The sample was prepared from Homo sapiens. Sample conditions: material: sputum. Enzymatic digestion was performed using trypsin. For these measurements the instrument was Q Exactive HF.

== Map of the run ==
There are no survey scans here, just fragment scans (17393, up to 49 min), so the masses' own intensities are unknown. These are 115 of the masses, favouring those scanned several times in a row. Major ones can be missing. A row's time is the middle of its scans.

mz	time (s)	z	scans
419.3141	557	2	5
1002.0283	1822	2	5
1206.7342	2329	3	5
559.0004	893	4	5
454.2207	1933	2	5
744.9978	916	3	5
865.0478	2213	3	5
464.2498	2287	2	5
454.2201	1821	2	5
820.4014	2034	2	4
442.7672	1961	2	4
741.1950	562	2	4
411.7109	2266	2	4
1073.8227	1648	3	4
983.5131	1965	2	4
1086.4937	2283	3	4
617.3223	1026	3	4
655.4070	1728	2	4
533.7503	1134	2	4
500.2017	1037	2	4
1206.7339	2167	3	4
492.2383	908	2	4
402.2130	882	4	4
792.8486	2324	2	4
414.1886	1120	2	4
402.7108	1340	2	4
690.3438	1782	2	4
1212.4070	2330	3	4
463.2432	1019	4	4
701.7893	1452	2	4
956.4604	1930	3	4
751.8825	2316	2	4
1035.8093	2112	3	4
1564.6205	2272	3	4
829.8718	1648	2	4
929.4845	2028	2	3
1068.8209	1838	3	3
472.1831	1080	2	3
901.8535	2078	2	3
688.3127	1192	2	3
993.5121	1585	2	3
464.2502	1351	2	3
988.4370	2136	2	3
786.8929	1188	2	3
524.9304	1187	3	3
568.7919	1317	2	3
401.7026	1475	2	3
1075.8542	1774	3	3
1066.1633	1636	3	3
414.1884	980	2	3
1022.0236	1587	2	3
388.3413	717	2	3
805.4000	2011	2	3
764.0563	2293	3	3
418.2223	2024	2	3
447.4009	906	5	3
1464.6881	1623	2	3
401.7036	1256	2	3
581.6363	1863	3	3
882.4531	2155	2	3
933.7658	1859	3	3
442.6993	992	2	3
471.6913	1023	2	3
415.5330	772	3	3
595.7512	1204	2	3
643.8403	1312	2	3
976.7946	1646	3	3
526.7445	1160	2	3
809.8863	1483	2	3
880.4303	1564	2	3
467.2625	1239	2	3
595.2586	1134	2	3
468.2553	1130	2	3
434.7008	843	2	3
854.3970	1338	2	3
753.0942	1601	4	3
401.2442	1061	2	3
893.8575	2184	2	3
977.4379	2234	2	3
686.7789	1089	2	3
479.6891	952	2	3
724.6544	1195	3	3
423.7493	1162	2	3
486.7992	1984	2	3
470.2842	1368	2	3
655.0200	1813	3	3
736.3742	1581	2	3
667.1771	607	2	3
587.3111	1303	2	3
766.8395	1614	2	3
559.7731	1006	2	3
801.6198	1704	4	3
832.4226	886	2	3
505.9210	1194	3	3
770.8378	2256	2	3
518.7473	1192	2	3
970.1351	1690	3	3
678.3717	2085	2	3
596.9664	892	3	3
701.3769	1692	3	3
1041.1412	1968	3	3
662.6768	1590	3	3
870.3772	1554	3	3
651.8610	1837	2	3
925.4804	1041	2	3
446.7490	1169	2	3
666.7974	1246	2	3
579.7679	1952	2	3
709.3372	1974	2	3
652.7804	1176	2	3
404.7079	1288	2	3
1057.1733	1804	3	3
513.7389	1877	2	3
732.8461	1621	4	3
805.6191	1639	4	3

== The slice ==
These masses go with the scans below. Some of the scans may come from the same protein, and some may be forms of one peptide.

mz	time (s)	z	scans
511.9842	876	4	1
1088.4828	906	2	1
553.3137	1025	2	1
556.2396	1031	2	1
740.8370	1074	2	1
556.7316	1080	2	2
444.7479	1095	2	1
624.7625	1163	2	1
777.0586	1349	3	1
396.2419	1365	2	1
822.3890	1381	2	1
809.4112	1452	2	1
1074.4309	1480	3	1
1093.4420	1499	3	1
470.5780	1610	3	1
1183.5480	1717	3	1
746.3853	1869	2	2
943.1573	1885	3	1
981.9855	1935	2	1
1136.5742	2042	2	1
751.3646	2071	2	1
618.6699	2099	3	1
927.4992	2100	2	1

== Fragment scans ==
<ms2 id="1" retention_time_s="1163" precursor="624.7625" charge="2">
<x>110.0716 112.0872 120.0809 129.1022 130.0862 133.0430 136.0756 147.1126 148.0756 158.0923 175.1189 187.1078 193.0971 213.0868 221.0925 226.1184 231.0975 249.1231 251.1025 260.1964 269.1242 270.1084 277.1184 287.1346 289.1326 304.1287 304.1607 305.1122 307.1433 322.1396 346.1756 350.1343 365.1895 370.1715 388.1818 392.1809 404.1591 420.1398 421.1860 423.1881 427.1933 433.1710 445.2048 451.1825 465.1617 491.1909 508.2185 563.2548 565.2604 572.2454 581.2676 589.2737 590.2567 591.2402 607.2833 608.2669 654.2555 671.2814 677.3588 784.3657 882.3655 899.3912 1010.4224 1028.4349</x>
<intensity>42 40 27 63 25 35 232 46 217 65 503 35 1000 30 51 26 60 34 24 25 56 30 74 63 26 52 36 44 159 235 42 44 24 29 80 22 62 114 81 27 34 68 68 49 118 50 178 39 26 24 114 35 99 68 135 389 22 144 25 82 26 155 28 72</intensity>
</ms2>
Candidate sequences:
* (+57.02)-YEDLYSNC(+57.02)K [85%]
From: Cysteine-rich secretory protein 3 (CRISP3, P54108)
Ions assigned:
m/z 129.10: y1-H2O
m/z 130.09: y1-NH3
m/z 133.04: Imm-C(cam)
m/z 136.08: Imm-Y
m/z 147.11: y1
m/z 193.10: a1
m/z 221.09: b1
m/z 251.10: internal-YS
m/z 289.13: y2-H2O
m/z 307.14: y2
m/z 322.14: a2
m/z 350.13: b2
m/z 392.18: internal-DLY
m/z 404.16: y3-NH3
m/z 421.19: y3
m/z 465.16: b3
m/z 491.19: y4-NH3
m/z 508.22: y4
m/z 654.26: y5-NH3
m/z 671.28: y5
m/z 784.37: y6
m/z 882.37: y7-NH3
m/z 899.39: y7
m/z 1010.42: y8-H2O
m/z 1028.43: y8

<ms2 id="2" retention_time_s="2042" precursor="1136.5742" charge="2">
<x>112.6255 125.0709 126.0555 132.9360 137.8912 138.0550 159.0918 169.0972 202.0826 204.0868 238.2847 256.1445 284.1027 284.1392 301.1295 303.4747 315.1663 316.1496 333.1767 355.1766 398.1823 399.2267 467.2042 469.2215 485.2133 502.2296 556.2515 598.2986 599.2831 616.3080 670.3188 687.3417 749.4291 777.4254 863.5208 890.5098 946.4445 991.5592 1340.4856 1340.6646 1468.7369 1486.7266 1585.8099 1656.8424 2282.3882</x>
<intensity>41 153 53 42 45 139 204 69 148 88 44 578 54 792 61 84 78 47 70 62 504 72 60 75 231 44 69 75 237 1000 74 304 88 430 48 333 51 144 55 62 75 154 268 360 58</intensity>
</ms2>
Candidate sequences:
* LQDGLLHITTC(+57.02)SFVAPWNSL [90%]
From: Metalloproteinase inhibitor 1 (TIMP1, P01033)
Ions assigned:
m/z 159.09: Imm-W
m/z 169.10: internal-AP
m/z 202.08: internal-NS
m/z 256.14: internal-PW-CO
m/z 284.14: internal-PW
m/z 301.13: internal-WN
m/z 315.17: y3-H2O
m/z 316.15: y3-NH3
m/z 333.18: y3
m/z 355.18: internal-APW
m/z 398.18: internal-PWN
m/z 399.23: internal-DGLL
m/z 469.22: internal-APWN
m/z 485.21: internal-PWNS
m/z 502.23: y4-NH3
m/z 598.30: y5-H2O
m/z 599.28: y5-NH3
m/z 616.31: y5
m/z 670.32: y6-NH3
m/z 687.34: y6
m/z 749.43: a7
m/z 777.43: b7
m/z 890.51: b8
m/z 991.56: b9
m/z 1468.74: b13-H2O
m/z 1486.73: b13
m/z 1585.81: b14
m/z 1656.84: b15

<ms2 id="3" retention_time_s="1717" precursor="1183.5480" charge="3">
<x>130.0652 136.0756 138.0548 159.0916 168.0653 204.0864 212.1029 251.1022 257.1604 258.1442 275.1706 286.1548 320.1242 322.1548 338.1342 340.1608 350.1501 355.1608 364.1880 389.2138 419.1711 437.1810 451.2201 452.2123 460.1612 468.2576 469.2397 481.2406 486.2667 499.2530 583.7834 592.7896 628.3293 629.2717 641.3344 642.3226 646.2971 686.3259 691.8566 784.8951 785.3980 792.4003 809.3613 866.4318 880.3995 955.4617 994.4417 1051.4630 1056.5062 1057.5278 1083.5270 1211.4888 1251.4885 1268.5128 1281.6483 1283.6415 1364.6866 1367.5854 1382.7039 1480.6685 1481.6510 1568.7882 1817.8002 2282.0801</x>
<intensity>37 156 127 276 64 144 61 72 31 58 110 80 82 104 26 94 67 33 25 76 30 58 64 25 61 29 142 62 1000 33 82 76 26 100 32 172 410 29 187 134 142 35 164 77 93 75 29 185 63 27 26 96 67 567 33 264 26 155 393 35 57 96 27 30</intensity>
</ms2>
Candidate sequences:
* TP(+15.99)NAVVGHYTQVVWYSSYLVGC(+57.02)GNAYC(+57.02)PNQK [70%]
From: Cysteine-rich secretory protein 3 (CRISP3, P54108), if the peptide is right
Ions assigned:
m/z 136.08: Imm-Y
m/z 159.09: Imm-W
m/z 212.10: internal-PN
m/z 251.10: internal-YS
m/z 257.16: y2-H2O
m/z 258.14: y2-NH3
m/z 275.17: y2
m/z 286.15: internal-VW
m/z 320.12: internal-YSS-H2O
m/z 322.15: internal-WY-CO
m/z 338.13: internal-YSS
m/z 340.16: internal-PNQ
m/z 350.15: internal-WY
m/z 364.19: internal-SYL
m/z 389.21: y3
m/z 419.17: internal-WYS-H2O
m/z 437.18: internal-WYS
m/z 451.22: internal-SSYL
m/z 468.26: y4-H2O
m/z 469.24: y4-NH3
m/z 481.24: b5-H2O
m/z 486.27: y4
m/z 499.25: b5
m/z 583.78: b11-H2O++
m/z 592.79: b11++
m/z 629.27: y5-NH3
m/z 642.32: b12++
m/z 646.30: y5
m/z 691.86: b13++
m/z 784.90: b14++
m/z 785.40: b14++ isotope
m/z 792.40: b8
m/z 809.36: y6
m/z 866.43: b15++
m/z 880.40: y7
m/z 955.46: b9
m/z 994.44: y8
m/z 1051.46: y9
m/z 1056.51: b10
m/z 1211.49: y10
m/z 1251.49: y11-NH3
m/z 1268.51: y11
m/z 1283.64: b12
m/z 1364.69: b13-H2O
m/z 1367.59: y12
m/z 1382.70: b13
m/z 1480.67: y13
m/z 1568.79: b14
m/z 1817.80: y16

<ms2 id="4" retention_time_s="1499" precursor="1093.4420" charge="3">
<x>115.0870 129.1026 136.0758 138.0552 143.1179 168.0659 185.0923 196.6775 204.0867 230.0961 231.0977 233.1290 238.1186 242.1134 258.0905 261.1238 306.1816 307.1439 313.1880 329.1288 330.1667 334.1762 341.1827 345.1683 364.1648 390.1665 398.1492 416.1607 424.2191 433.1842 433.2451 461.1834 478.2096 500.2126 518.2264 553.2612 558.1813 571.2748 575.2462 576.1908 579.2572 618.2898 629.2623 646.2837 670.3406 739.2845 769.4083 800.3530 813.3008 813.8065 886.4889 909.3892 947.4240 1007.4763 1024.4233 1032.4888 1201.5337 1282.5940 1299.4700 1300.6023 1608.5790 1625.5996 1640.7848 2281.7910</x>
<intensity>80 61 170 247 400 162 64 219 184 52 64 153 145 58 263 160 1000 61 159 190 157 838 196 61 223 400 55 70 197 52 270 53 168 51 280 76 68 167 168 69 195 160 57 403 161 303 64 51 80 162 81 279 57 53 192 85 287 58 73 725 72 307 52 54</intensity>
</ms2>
Candidate sequences:
* (+57.02)-LYVPYEQGAPC(+57.02)ASC(+57.02)PDNC(+57.02)DDGLC(+57.02)TNGC(+57.02)K [35%]
From: Cysteine-rich secretory protein 3 (CRISP3, P54108), if the peptide is right
Ions assigned:
m/z 129.10: y1-H2O
m/z 136.08: Imm-Y
m/z 143.12: a1
m/z 230.10: internal-PC(+57.02)-CO
m/z 231.10: y4-NH3++
m/z 233.13: internal-PY-CO
m/z 258.09: internal-PC(+57.02)
m/z 261.12: internal-PY
m/z 306.18: a2
m/z 307.14: y2
m/z 329.13: internal-APC(+57.02)
m/z 334.18: b2
m/z 364.16: y3
m/z 390.17: internal-PYE
m/z 416.16: internal-PC(+57.02)AS
m/z 433.25: b3
m/z 461.18: y4-NH3
m/z 478.21: y4
m/z 518.23: internal-PYEQ
m/z 575.25: internal-PYEQG
m/z 576.19: internal-PC(+57.02)ASC(+57.02)
m/z 579.26: y5
m/z 646.28: internal-PYEQGA
m/z 739.28: y6
m/z 813.30: y14++
m/z 909.39: y8
m/z 1007.48: b8
m/z 1024.42: y9
m/z 1299.47: y11
m/z 1608.58: y14-NH3
m/z 1625.60: y14

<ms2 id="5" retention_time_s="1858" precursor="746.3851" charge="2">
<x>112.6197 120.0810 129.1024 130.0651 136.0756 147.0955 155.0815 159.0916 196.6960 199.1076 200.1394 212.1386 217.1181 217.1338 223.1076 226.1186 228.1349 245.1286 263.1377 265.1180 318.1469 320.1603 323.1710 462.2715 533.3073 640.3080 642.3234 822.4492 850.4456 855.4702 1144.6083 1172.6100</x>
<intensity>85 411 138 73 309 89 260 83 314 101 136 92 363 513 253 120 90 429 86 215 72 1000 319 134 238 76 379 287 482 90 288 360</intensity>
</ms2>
Candidate sequences:
* GPYPPGPLAPPQPFG [90%]
From: Submaxillary gland androgen-regulated protein 3B (SMR3B, P02814)
Ions assigned:
m/z 120.08: Imm-F
m/z 136.08: Imm-Y
m/z 155.08: b2
m/z 217.13: internal-PF-CO
m/z 223.11: y2
m/z 226.12: internal-PQ
m/z 245.13: internal-PF
m/z 318.15: b3
m/z 320.16: y3
m/z 323.17: internal-PPQ
m/z 462.27: internal-PPGPL
m/z 533.31: internal-PPGPLA
m/z 642.32: y6
m/z 822.45: a9
m/z 850.45: b9
m/z 1144.61: a12
m/z 1172.61: b12

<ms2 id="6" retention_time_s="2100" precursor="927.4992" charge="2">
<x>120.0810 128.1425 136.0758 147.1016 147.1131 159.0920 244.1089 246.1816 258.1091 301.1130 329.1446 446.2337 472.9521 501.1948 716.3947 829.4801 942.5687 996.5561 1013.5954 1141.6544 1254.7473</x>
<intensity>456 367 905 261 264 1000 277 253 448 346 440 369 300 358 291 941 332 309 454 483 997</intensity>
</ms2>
Candidate sequences:
* GDQEAVLQAILNNLEVK [99%]
From: Beta-1,3-galactosyl-O-glycosyl-glycoprotein beta-1,6-N-acetylglucosaminyltransferase 3 (GCNT3, O95395)
Ions assigned:
m/z 147.11: y1
m/z 246.18: y2
m/z 258.11: internal-QE
m/z 301.11: b3
m/z 329.14: internal-QEA
m/z 501.19: b5
m/z 716.39: y6
m/z 829.48: y7
m/z 942.57: y8
m/z 1013.60: y9
m/z 1141.65: y10
m/z 1254.75: y11

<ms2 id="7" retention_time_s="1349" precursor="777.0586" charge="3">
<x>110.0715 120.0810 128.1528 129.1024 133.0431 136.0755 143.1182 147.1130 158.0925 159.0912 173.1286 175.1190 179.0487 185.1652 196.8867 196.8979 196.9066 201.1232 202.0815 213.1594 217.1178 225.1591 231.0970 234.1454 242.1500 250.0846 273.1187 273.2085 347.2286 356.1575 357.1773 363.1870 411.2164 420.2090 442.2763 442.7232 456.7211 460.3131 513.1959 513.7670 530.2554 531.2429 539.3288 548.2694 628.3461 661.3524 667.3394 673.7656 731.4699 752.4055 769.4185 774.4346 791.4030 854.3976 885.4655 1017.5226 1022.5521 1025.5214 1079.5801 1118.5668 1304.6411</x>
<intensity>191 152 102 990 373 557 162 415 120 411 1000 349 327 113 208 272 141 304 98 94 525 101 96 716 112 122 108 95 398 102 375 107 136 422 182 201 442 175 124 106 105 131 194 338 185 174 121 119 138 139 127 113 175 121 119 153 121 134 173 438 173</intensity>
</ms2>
Candidate sequences:
* KLQSGTHC(+57.02)LWTDQLLQGSEK [98%]
From: Metalloproteinase inhibitor 1 (TIMP1, P01033)
Ions assigned:
m/z 110.07: Imm-H
m/z 129.10: y1-H2O
m/z 133.04: Imm-C(cam)
m/z 147.11: y1
m/z 159.09: Imm-W
m/z 225.16: b2-NH3
m/z 273.12: internal-QSG
m/z 357.18: internal-DQL
m/z 363.19: y3
m/z 420.21: y4
m/z 456.72: b8++
m/z 530.26: y5-H2O
m/z 531.24: y5-NH3
m/z 548.27: y5
m/z 661.35: y6
m/z 752.41: b7
m/z 774.43: y7
m/z 885.47: y8-NH3
m/z 1017.52: y9
m/z 1025.52: b9
m/z 1118.57: y10
m/z 1304.64: y11

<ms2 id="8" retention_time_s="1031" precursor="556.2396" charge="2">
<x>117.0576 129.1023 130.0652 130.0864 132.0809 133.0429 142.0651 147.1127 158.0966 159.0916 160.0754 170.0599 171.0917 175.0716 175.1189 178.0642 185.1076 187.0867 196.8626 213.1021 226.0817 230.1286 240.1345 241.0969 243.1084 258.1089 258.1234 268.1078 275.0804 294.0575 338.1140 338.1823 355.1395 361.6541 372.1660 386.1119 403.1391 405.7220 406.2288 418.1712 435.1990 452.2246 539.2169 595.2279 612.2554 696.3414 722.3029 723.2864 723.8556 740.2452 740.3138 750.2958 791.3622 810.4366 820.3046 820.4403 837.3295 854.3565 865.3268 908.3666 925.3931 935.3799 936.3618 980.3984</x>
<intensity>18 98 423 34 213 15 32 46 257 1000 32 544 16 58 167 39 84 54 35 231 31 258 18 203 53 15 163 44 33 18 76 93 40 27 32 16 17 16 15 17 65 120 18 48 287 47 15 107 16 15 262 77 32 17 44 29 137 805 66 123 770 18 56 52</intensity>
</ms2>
Candidate sequences:
* WANQC(+57.02)NYR [99%]
From: Cysteine-rich secretory protein 3 (CRISP3, P54108)
Ions assigned:
m/z 133.04: Imm-C(cam)
m/z 159.09: Imm-W
m/z 175.12: y1
m/z 230.13: a2
m/z 243.11: internal-NQ
m/z 258.12: b2
m/z 275.08: internal-C(+57.02)N
m/z 338.18: y2
m/z 355.14: b3-NH3
m/z 372.17: b3
m/z 403.14: internal-NQC(+57.02)
m/z 435.20: y3-NH3
m/z 452.22: y3
m/z 595.23: y4-NH3
m/z 612.26: y4
m/z 723.29: y5-NH3
m/z 740.31: y5
m/z 837.33: y6-NH3
m/z 854.36: y6
m/z 908.37: y7-NH3
m/z 925.39: y7

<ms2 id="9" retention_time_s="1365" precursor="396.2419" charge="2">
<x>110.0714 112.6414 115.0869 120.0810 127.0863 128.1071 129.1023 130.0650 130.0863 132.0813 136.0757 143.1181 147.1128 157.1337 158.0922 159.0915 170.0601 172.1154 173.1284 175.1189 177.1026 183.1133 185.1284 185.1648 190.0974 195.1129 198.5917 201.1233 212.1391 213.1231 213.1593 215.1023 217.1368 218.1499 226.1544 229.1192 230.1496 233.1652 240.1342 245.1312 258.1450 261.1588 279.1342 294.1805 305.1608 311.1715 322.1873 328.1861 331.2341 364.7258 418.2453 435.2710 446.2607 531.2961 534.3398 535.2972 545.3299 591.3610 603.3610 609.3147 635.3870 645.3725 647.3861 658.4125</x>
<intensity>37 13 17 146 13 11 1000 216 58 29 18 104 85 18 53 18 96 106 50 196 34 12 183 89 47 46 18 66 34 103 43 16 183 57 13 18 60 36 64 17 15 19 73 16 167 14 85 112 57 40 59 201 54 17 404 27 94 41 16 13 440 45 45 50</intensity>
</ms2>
Candidate sequences:
* SLGVLFR [98%]
From: Hexokinase-3 (HK3, P52790)
Ions assigned:
m/z 120.08: Imm-F
m/z 158.09: y1-NH3
m/z 173.13: a2
m/z 175.12: y1
m/z 183.11: b2-H2O
m/z 201.12: b2
m/z 230.15: a3
m/z 240.13: b3-H2O
m/z 258.15: b3
m/z 305.16: y2-NH3
m/z 322.19: y2
m/z 418.25: y3-NH3
m/z 435.27: y3
m/z 534.34: y4
m/z 591.36: y5

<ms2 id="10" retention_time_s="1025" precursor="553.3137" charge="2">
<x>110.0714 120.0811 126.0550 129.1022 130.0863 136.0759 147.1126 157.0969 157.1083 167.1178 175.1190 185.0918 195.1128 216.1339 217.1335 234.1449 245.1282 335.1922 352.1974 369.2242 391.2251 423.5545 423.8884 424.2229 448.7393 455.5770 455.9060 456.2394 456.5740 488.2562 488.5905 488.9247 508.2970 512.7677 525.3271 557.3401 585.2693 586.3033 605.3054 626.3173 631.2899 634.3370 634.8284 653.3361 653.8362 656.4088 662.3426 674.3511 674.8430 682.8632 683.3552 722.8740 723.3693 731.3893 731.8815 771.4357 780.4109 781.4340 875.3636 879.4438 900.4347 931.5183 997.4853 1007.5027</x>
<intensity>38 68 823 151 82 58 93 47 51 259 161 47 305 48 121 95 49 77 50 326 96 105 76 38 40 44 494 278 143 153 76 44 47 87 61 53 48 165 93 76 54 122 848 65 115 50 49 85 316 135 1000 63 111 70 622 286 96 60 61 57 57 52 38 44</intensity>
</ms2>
Candidate sequences:
* RVTISVDTSK [85%]
From: Immunoglobulin heavy variable 4-34 (IGHV4-34, P06331) (or a close relative)
Ions assigned:
m/z 129.10: y1-H2O
m/z 130.09: y1-NH3
m/z 147.11: y1
m/z 216.13: y2-H2O
m/z 234.14: y2
m/z 335.19: y3
m/z 557.34: b5
m/z 656.41: b6
m/z 731.39: y7-H2O
m/z 771.44: b7

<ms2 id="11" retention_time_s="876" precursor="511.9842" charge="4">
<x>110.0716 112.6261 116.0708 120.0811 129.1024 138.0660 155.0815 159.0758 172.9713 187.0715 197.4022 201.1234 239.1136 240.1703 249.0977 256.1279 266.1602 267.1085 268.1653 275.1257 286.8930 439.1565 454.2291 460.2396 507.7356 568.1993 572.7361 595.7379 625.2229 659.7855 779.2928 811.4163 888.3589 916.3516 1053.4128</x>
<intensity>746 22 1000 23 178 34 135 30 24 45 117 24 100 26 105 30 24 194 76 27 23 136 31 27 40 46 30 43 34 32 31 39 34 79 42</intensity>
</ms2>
Candidate sequences:
* HEGDEGPGHHHKPGLGEGTP [99%]
From: Protein S100-A9 (S100A9, P06702)
Ions assigned:
m/z 110.07: Imm-H
m/z 116.07: y1
m/z 155.08: internal-GP
m/z 159.08: internal-GT
m/z 187.07: internal-EG
m/z 239.11: a2
m/z 249.10: b2-H2O
m/z 256.13: y3-H2O
m/z 266.16: internal-HK
m/z 267.11: b2
m/z 268.17: internal-PGL
m/z 275.13: internal-HH
m/z 439.16: b4
m/z 454.23: internal-PGLGE
m/z 568.20: b5
m/z 595.74: b11++
m/z 625.22: b6
m/z 659.79: b12++
m/z 779.29: b8
m/z 888.36: a9
m/z 916.35: b9
m/z 1053.41: b10

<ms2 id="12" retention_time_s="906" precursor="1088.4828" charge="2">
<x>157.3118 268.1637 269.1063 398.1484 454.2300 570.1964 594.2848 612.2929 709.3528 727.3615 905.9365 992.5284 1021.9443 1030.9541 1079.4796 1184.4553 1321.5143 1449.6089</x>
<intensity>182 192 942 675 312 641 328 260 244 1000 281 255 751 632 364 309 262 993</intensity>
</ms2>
Relative to scan 11, the neutral mass is about 131.04 Da heavier. Shifted by that mass: that scan's b2 to 398.15 (b3 here), b4 to 570.20 (b5 here), b10 to 1184.46 (b11 here).
Candidate sequences:
* MHEGDEGPGHHHKPGLGEGTP [90%]
From: Protein S100-A9 (S100A9, P06702)
Ions assigned:
m/z 268.16: internal-PGL
m/z 269.11: b2
m/z 398.15: b3
m/z 454.23: internal-PGLGE
m/z 570.20: b5
m/z 612.29: y7-H2O
m/z 709.35: y8-H2O
m/z 727.36: y8
m/z 992.53: y10
m/z 1021.94: b20-H2O++
m/z 1030.95: b20++
m/z 1079.48: precursor-H2O++
m/z 1184.46: b11
m/z 1321.51: b12
m/z 1449.61: b13

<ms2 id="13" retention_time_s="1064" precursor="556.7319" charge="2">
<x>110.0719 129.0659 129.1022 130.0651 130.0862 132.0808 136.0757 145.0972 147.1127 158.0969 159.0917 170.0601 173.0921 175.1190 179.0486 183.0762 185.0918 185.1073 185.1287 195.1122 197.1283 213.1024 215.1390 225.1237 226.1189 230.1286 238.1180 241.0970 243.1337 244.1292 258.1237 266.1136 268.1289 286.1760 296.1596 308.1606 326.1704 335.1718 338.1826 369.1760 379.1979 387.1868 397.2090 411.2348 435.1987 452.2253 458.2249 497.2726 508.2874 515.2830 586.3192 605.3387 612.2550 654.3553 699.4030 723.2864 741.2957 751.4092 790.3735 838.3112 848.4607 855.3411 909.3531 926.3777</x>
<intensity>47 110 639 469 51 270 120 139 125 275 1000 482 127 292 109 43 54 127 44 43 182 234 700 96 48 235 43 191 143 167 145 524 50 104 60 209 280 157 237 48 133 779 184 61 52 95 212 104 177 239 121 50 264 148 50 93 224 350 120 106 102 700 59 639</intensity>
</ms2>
Relative to scan 8, this peptide measures about 0.98 Da heavier. Recurring here: scan 8's b2, y1, y2, y3 and y4. Moved by the same mass: scan 8's y5 to 741.30, y6 to 855.34, y7 to 926.38.
Candidate sequences:
* WANQ(+0.98)C(+57.02)NYR [98%]
From: Cysteine-rich secretory protein 3 (CRISP3, P54108)
Ions assigned:
m/z 136.08: Imm-Y
m/z 159.09: Imm-W
m/z 175.12: y1
m/z 230.13: a2
m/z 258.12: b2
m/z 338.18: y2
m/z 435.20: y3-NH3
m/z 452.23: y3
m/z 612.26: y4
m/z 741.30: y5
m/z 838.31: y6-NH3
m/z 855.34: y6
m/z 909.35: y7-NH3
m/z 926.38: y7

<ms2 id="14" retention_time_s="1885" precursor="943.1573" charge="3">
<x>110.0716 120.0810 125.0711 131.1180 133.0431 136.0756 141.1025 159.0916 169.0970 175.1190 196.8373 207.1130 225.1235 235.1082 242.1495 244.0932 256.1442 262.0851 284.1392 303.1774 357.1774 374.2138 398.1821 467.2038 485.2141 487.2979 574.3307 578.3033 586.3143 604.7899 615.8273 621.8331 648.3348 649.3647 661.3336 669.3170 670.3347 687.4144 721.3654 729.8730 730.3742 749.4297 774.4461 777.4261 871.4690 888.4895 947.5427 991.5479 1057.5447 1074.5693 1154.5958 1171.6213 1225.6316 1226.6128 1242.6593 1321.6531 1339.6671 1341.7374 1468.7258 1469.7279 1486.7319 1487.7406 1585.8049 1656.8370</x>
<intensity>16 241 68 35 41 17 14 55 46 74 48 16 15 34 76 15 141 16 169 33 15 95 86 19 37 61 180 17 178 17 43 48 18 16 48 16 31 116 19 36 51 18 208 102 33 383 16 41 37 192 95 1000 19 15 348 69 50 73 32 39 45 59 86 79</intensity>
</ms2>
Compared with scan 2, the neutral mass is about 555.32 Da heavier. Recurring here: scan 2's b7, b9, b13, b14 and b15. Shifted by that mass: scan 2's y3 to 888.49 (y8 here), y5 to 1171.62 (y10 here), y6 to 1242.66 (y11 here).
Candidate sequences:
* LQDGLLHITTC(+57.02)SFVAPWNSLSLAQR [99%]
From: Metalloproteinase inhibitor 1 (TIMP1, P01033)
Ions assigned:
m/z 110.07: Imm-H
m/z 120.08: Imm-F
m/z 133.04: Imm-C(cam)
m/z 141.10: internal-AP-CO
m/z 159.09: Imm-W
m/z 169.10: internal-AP
m/z 175.12: y1
m/z 207.11: internal-SF-CO
m/z 225.12: b2-NH3
m/z 235.11: internal-SF
m/z 242.15: b2
m/z 244.09: internal-QD
m/z 256.14: internal-PW-CO
m/z 262.09: internal-TC(+57.02)
m/z 284.14: internal-PW
m/z 303.18: y2
m/z 357.18: b3
m/z 374.21: y3
m/z 398.18: internal-PWN
m/z 485.21: internal-PWNS
m/z 487.30: y4
m/z 574.33: y5
m/z 586.31: y10++
m/z 621.83: y11++
m/z 661.33: b12-H2O++
m/z 670.33: b12++
m/z 687.41: y6
m/z 749.43: a7
m/z 774.45: y7
m/z 777.43: b7
m/z 871.47: y8-NH3
m/z 888.49: y8
m/z 991.55: b9
m/z 1057.54: y9-NH3
m/z 1074.57: y9
m/z 1154.60: y10-NH3
m/z 1171.62: y10
m/z 1225.63: y11-NH3
m/z 1242.66: y11
m/z 1321.65: b12-H2O
m/z 1339.67: b12
m/z 1341.74: y12
m/z 1468.73: b13-H2O
m/z 1469.73: b13-H2O isotope
m/z 1486.73: b13
m/z 1487.74: b13 isotope
m/z 1585.80: b14
m/z 1656.84: b15

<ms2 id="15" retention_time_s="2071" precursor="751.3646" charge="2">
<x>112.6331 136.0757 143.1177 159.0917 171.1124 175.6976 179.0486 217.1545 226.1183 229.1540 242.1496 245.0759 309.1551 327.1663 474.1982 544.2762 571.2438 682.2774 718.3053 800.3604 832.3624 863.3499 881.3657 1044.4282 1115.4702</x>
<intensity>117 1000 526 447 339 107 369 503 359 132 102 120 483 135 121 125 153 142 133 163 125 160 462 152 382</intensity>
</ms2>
Candidate sequences:
* EDPQTFYYAVAVV [99%]
From: Serotransferrin (TF, P02787)
Ions assigned:
m/z 136.08: Imm-Y
m/z 143.12: internal-AV-CO
m/z 171.11: internal-AV
m/z 217.15: y2
m/z 226.12: internal-PQ
m/z 242.15: internal-AVA
m/z 245.08: b2
m/z 309.16: internal-PQT-H2O
m/z 327.17: internal-PQT
m/z 474.20: internal-FYY
m/z 571.24: b5
m/z 718.31: b6
m/z 800.36: internal-PQTFYY
m/z 863.35: b7-H2O
m/z 881.37: b7
m/z 1044.43: b8
m/z 1115.47: b9

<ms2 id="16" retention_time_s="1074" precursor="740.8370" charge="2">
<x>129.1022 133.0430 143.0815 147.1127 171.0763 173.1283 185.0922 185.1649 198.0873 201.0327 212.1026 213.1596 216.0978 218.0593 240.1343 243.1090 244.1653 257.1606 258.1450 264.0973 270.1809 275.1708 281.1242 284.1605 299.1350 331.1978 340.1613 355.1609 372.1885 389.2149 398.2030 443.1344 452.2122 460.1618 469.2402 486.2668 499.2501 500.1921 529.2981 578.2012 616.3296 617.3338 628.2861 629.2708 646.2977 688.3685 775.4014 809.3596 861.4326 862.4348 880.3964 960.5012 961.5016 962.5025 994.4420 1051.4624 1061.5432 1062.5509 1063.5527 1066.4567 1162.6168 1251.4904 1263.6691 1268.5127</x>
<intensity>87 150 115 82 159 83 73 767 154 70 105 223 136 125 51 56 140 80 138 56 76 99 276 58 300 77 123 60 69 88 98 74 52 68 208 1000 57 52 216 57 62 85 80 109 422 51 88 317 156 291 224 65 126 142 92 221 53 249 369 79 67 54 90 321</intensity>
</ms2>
Candidate sequences:
* LVGC(+57.02)GNAYC(+57.02)PNQK [99%]
From: Cysteine-rich secretory protein 3 (CRISP3, P54108)
Ions assigned:
m/z 129.10: y1-H2O
m/z 133.04: Imm-C(cam)
m/z 147.11: y1
m/z 185.16: a2
m/z 212.10: internal-PN
m/z 213.16: b2
m/z 218.06: internal-GC(+57.02)
m/z 243.11: internal-NQ
m/z 257.16: y2-H2O
m/z 258.15: y2-NH3
m/z 270.18: b3
m/z 275.17: y2
m/z 340.16: internal-PNQ
m/z 372.19: y3-NH3
m/z 389.21: y3
m/z 469.24: y4-NH3
m/z 486.27: y4
m/z 500.19: internal-C(+57.02)PNQ
m/z 629.27: y5-NH3
m/z 646.30: y5
m/z 809.36: y6
m/z 880.40: y7
m/z 994.44: y8
m/z 1051.46: y9
m/z 1251.49: y11-NH3
m/z 1268.51: y11

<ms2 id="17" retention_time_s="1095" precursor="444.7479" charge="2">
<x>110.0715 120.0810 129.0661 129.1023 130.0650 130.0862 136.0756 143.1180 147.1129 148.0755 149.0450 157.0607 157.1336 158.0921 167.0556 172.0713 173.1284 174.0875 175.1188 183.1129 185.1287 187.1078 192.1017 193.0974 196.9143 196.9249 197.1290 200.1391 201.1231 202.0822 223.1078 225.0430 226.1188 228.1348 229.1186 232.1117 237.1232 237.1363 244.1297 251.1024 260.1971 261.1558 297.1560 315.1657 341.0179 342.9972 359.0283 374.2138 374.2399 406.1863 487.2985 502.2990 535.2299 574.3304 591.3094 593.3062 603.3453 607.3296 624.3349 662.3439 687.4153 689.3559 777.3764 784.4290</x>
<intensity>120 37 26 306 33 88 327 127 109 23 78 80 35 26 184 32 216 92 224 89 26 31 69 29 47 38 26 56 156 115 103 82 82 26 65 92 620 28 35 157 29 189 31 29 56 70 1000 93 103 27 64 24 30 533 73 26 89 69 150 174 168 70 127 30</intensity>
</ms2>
Against scan 14, the neutral mass is about 1938.97 Da lighter. Recurring here: scan 14's y1, y3, y4, y5 and y6.
Candidate sequences:
* NSLSLAQR [98%]
From: Metalloproteinase inhibitor 1 (TIMP1, P01033)
Ions assigned:
m/z 158.09: y1-NH3
m/z 174.09: a2
m/z 175.12: y1
m/z 202.08: b2
m/z 297.16: b3-H2O
m/z 315.17: b3
m/z 374.21: y3
m/z 487.30: y4
m/z 574.33: y5
m/z 687.42: y6

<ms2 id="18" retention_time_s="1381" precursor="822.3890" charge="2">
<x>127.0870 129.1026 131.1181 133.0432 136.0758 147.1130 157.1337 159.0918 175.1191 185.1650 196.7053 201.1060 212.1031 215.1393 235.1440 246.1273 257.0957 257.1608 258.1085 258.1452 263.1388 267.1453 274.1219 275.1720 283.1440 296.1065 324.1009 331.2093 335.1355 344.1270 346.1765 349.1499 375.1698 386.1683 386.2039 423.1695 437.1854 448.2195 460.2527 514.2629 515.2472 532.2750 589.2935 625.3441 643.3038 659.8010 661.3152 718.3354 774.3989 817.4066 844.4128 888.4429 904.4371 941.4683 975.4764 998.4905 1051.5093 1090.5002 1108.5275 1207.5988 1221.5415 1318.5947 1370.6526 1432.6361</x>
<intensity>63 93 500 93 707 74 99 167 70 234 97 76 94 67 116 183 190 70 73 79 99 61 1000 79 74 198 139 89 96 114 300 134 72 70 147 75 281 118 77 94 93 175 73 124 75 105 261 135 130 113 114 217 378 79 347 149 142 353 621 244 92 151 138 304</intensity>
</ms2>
Candidate sequences:
* LC(+57.02)YVGYNIEQEQK [99%]
From: Actin-related protein 2 (ACTR2, P61160)
Ions assigned:
m/z 129.10: y1-H2O
m/z 133.04: Imm-C(cam)
m/z 136.08: Imm-Y
m/z 147.11: y1
m/z 235.14: internal-YV-CO
m/z 246.13: a2
m/z 257.16: y2-H2O
m/z 258.11: internal-EQ
m/z 258.15: y2-NH3
m/z 263.14: internal-YV
m/z 274.12: b2
m/z 275.17: y2
m/z 296.11: internal-C(+57.02)Y-CO
m/z 324.10: internal-C(+57.02)Y
m/z 335.14: internal-GYN
m/z 386.17: internal-QEQ
m/z 386.20: y3-H2O
m/z 423.17: internal-C(+57.02)YV
m/z 437.19: b3
m/z 448.22: internal-GYNI
m/z 514.26: y4-H2O
m/z 515.25: y4-NH3
m/z 532.28: y4
m/z 643.30: y5-H2O
m/z 661.32: y5
m/z 774.40: y6
m/z 888.44: y7
m/z 1051.51: y8
m/z 1108.53: y9
m/z 1207.60: y10
m/z 1370.65: y11

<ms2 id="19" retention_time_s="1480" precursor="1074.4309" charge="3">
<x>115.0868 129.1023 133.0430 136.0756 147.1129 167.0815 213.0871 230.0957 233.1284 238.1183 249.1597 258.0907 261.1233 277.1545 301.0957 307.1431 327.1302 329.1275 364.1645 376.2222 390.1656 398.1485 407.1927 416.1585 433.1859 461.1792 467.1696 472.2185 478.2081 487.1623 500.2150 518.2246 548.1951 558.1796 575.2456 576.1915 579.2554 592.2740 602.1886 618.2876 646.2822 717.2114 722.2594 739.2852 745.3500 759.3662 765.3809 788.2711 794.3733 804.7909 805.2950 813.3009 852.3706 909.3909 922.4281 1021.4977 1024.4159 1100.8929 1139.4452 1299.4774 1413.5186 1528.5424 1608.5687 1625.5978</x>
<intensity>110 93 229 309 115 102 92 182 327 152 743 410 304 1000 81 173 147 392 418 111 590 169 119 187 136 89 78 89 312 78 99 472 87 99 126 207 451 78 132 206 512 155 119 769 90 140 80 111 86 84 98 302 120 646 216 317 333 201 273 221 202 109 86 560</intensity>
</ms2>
Candidate sequences:
* LYVPYEQGAPC(+57.02)ASC(+57.02)PDNC(+57.02)DDGLC(+57.02)TNGC(+57.02)K [99%]
From: Cysteine-rich secretory protein 3 (CRISP3, P54108)
Ions assigned:
m/z 129.10: y1-H2O
m/z 133.04: Imm-C(cam)
m/z 136.08: Imm-Y
m/z 147.11: y1
m/z 213.09: internal-PD
m/z 230.10: internal-PC(+57.02)-CO
m/z 233.13: internal-PY-CO
m/z 249.16: a2
m/z 258.09: internal-PC(+57.02)
m/z 261.12: internal-PY
m/z 277.15: b2
m/z 307.14: y2
m/z 327.13: internal-PDN
m/z 329.13: internal-APC(+57.02)
m/z 364.16: y3
m/z 376.22: b3
m/z 390.17: internal-PYE
m/z 416.16: internal-PC(+57.02)AS
m/z 461.18: y4-NH3
m/z 478.21: y4
m/z 487.16: internal-C(+57.02)PDN
m/z 518.22: internal-PYEQ
m/z 575.25: internal-PYEQG
m/z 576.19: internal-PC(+57.02)ASC(+57.02)
m/z 579.26: y5
m/z 602.19: internal-PDNC(+57.02)D
m/z 646.28: internal-PYEQGA
m/z 717.21: internal-PDNC(+57.02)DD
m/z 722.26: y6-NH3
m/z 739.29: y6
m/z 765.38: b6
m/z 804.79: y14-NH3++
m/z 805.30: y14-NH3++ isotope
m/z 813.30: y14++
m/z 852.37: y7
m/z 909.39: y8
m/z 1021.50: b9
m/z 1024.42: y9
m/z 1100.89: y19++
m/z 1139.45: y10
m/z 1299.48: y11
m/z 1413.52: y12
m/z 1528.54: y13
m/z 1608.57: y14-NH3
m/z 1625.60: y14

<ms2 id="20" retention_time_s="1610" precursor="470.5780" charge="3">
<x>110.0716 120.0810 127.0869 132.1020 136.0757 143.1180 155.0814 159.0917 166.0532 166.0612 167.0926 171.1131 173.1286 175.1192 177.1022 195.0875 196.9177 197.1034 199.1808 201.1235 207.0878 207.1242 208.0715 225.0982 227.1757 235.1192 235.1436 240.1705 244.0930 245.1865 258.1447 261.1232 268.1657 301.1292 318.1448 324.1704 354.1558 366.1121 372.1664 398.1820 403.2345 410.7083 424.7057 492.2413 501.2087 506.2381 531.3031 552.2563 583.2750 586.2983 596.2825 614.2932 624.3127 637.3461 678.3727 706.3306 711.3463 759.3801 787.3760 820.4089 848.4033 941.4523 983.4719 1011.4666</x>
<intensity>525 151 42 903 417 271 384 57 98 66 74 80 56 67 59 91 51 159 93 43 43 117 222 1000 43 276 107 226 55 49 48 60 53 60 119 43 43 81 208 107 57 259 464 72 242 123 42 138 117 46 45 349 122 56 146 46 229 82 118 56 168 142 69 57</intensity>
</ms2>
Candidate sequences:
* SHFELPHYPGLL [99%]
From: Mucin-7 (MUC7, Q8TAX7)
Ions assigned:
m/z 110.07: Imm-H
m/z 120.08: Imm-F
m/z 127.09: internal-PG-CO
m/z 132.10: y1
m/z 136.08: Imm-Y
m/z 143.12: internal-GL-CO
m/z 155.08: internal-PG
m/z 171.11: internal-GL
m/z 197.10: a2
m/z 207.09: b2-H2O
m/z 207.12: internal-PH-CO
m/z 225.10: b2
m/z 227.18: y2-H2O
m/z 235.12: internal-PH
m/z 245.19: y2
m/z 261.12: internal-YP
m/z 268.17: internal-PGL
m/z 301.13: internal-HY
m/z 318.14: internal-YPG
m/z 354.16: b3-H2O
m/z 372.17: b3
m/z 398.18: internal-PHY
m/z 424.71: b7++
m/z 501.21: b4
m/z 506.24: b8++
m/z 552.26: internal-PHYPG
m/z 583.28: b10++
m/z 586.30: a5
m/z 596.28: b5-H2O
m/z 614.29: b5
m/z 711.35: b6
m/z 820.41: a7
m/z 848.40: b7
m/z 983.47: a8
m/z 1011.47: b8

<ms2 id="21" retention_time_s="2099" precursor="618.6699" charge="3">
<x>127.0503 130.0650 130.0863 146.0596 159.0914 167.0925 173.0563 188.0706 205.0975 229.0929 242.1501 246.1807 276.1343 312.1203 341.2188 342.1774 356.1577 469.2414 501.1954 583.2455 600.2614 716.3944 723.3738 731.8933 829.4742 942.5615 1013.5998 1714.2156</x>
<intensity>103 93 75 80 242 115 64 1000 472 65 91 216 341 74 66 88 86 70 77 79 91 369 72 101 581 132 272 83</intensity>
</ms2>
Same neutral mass as scan 6, at another charge and at about the same time. Shared peaks include scan 6's b5, y2, y6, y7, y8 and y9.
Candidate sequences:
* GDQEAVLQAILNNLEVK [99%]
From: Beta-1,3-galactosyl-O-glycosyl-glycoprotein beta-1,6-N-acetylglucosaminyltransferase 3 (GCNT3, O95395)
Ions assigned:
m/z 130.09: y1-NH3
m/z 173.06: b2
m/z 246.18: y2
m/z 341.22: internal-VLQ
m/z 342.18: internal-LNN
m/z 501.20: b5
m/z 600.26: b6
m/z 716.39: y6
m/z 829.47: y7
m/z 942.56: y8
m/z 1013.60: y9

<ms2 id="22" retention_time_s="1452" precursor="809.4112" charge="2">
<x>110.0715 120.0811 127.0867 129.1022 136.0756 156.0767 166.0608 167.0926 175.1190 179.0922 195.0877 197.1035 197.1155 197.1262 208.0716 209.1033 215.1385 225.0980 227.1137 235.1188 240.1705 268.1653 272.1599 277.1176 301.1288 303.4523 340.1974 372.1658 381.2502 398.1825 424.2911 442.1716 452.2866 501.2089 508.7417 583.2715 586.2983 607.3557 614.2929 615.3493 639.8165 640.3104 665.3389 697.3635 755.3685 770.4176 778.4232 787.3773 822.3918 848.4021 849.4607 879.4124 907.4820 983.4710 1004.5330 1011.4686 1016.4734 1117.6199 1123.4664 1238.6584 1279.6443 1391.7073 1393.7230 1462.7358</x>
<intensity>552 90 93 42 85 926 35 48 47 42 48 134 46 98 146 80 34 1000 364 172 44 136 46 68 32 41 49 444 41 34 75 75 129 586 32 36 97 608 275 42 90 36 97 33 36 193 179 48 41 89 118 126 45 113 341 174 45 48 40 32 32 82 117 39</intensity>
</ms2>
Against scan 20, the neutral mass is about 208.10 Da heavier. Recurring here: that scan's b2, b3, b4, b5, b7, b8 and b10++. Moved by the same mass: scan 20's y1 to 340.20 (y3 here).
Candidate sequences:
* SHFELPHYPGLLAH [99%]
From: Mucin-7 (MUC7, Q8TAX7)
Ions assigned:
m/z 110.07: Imm-H
m/z 120.08: Imm-F
m/z 136.08: Imm-Y
m/z 156.08: y1
m/z 197.10: a2
m/z 209.10: y2-H2O
m/z 225.10: b2
m/z 227.11: y2
m/z 235.12: internal-PH
m/z 268.17: internal-PGL
m/z 277.12: internal-FE
m/z 301.13: internal-HY
m/z 340.20: y3
m/z 372.17: b3
m/z 381.25: internal-PGLL
m/z 398.18: internal-PHY
m/z 452.29: internal-PGLLA
m/z 501.21: b4
m/z 583.27: b10++
m/z 586.30: a5
m/z 607.36: y6
m/z 614.29: b5
m/z 639.82: b11++
m/z 665.34: internal-PHYPGL
m/z 697.36: y12++
m/z 770.42: y7
m/z 848.40: b7
m/z 907.48: y8
m/z 983.47: a8
m/z 1004.53: y9
m/z 1011.47: b8
m/z 1117.62: y10
m/z 1391.71: b12
m/z 1393.72: y12
m/z 1462.74: b13

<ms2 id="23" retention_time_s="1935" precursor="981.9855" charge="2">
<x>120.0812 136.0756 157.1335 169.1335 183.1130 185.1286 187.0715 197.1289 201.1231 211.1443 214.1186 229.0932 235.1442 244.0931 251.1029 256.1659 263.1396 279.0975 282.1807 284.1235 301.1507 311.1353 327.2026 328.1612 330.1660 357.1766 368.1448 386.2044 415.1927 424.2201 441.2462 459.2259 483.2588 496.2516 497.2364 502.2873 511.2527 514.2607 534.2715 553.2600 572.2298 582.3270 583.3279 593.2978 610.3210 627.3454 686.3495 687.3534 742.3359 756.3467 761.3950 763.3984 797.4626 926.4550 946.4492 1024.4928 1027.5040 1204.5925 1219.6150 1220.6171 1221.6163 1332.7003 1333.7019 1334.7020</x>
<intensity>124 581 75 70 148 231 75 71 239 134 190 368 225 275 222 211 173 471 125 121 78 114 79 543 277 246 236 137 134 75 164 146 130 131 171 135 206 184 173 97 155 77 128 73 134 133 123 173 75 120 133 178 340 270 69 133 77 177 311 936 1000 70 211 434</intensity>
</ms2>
Candidate sequences:
* AIAANEADAVTLDAGLVYDA [90%]
From: Serotransferrin (TF, P02787)
Ions assigned:
m/z 136.08: Imm-Y
m/z 157.13: a2
m/z 185.13: b2
m/z 187.07: y2-H2O
m/z 256.17: b3
m/z 327.20: b4
m/z 368.14: y3
m/z 424.22: b5-NH3
m/z 441.25: b5
m/z 553.26: b6-NH3
m/z 756.35: b8
m/z 926.46: b10
m/z 1027.50: b11

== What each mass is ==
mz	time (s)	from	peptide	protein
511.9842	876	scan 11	HEGDEGPGHHHKPGLGEGTP	S100A9
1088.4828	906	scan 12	MHEGDEGPGHHHKPGLGEGTP	S100A9
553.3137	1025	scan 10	RVTISVDTSK	IGHV4-34 (or a close relative)
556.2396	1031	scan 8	WANQC(+57.02)NYR	CRISP3
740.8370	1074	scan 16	LVGC(+57.02)GNAYC(+57.02)PNQK	CRISP3
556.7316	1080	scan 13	WANQ(+0.98)C(+57.02)NYR	CRISP3
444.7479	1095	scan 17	NSLSLAQR	TIMP1
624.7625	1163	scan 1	(+57.02)-YEDLYSNC(+57.02)K	CRISP3
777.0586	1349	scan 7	KLQSGTHC(+57.02)LWTDQLLQGSEK	TIMP1
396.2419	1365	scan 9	SLGVLFR	HK3
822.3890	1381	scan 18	LC(+57.02)YVGYNIEQEQK	ACTR2
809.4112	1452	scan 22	SHFELPHYPGLLAH	MUC7
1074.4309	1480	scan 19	LYVPYEQGAPC(+57.02)ASC(+57.02)PDNC(+57.02)DDGLC(+57.02)TNGC(+57.02)K	CRISP3
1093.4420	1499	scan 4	(+57.02)-LYVPYEQGAPC(+57.02)ASC(+57.02)PDNC(+57.02)DDGLC(+57.02)TNGC(+57.02)K (only a guess)	CRISP3, if the peptide is right
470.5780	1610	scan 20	SHFELPHYPGLL	MUC7
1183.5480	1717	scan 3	TP(+15.99)NAVVGHYTQVVWYSSYLVGC(+57.02)GNAYC(+57.02)PNQK (uncertain)	CRISP3, if the peptide is right
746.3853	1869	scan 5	GPYPPGPLAPPQPFG	SMR3B
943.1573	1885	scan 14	LQDGLLHITTC(+57.02)SFVAPWNSLSLAQR	TIMP1
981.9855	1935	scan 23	AIAANEADAVTLDAGLVYDA	TF
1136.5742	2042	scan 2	LQDGLLHITTC(+57.02)SFVAPWNSL	TIMP1
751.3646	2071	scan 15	EDPQTFYYAVAVV	TF
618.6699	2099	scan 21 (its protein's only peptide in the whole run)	GDQEAVLQAILNNLEVK	GCNT3 (rests on one peptide)
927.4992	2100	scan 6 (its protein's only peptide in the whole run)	GDQEAVLQAILNNLEVK	GCNT3 (rests on one peptide)

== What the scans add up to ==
- Scans 1, 8, 13, 16 and 19: 4 peptides of Cysteine-rich secretory protein 3 (CRISP3, P54108). These scans cover residues 76-83, 149-161 and 181-217 of its 245 residues. Scans 3 and 4 may belong here too.
- Scans 2, 7, 14 and 17: 4 peptides of Metalloproteinase inhibitor 1 (TIMP1, P01033). These scans cover residues 112-136 and 161-180 of its 207 residues.
- Scans 11 and 12: 2 peptides of Protein S100-A9 (S100A9, P06702). These scans cover residues 94-114 of its 114 residues.
- Scans 15 and 23: 2 peptides of Serotransferrin (TF, P02787). These scans cover residues 70-89 and 108-120 of its 698 residues.
- Scans 20 and 22: 2 peptides of Mucin-7 (MUC7, Q8TAX7). These scans cover residues 41-54 of its 377 residues.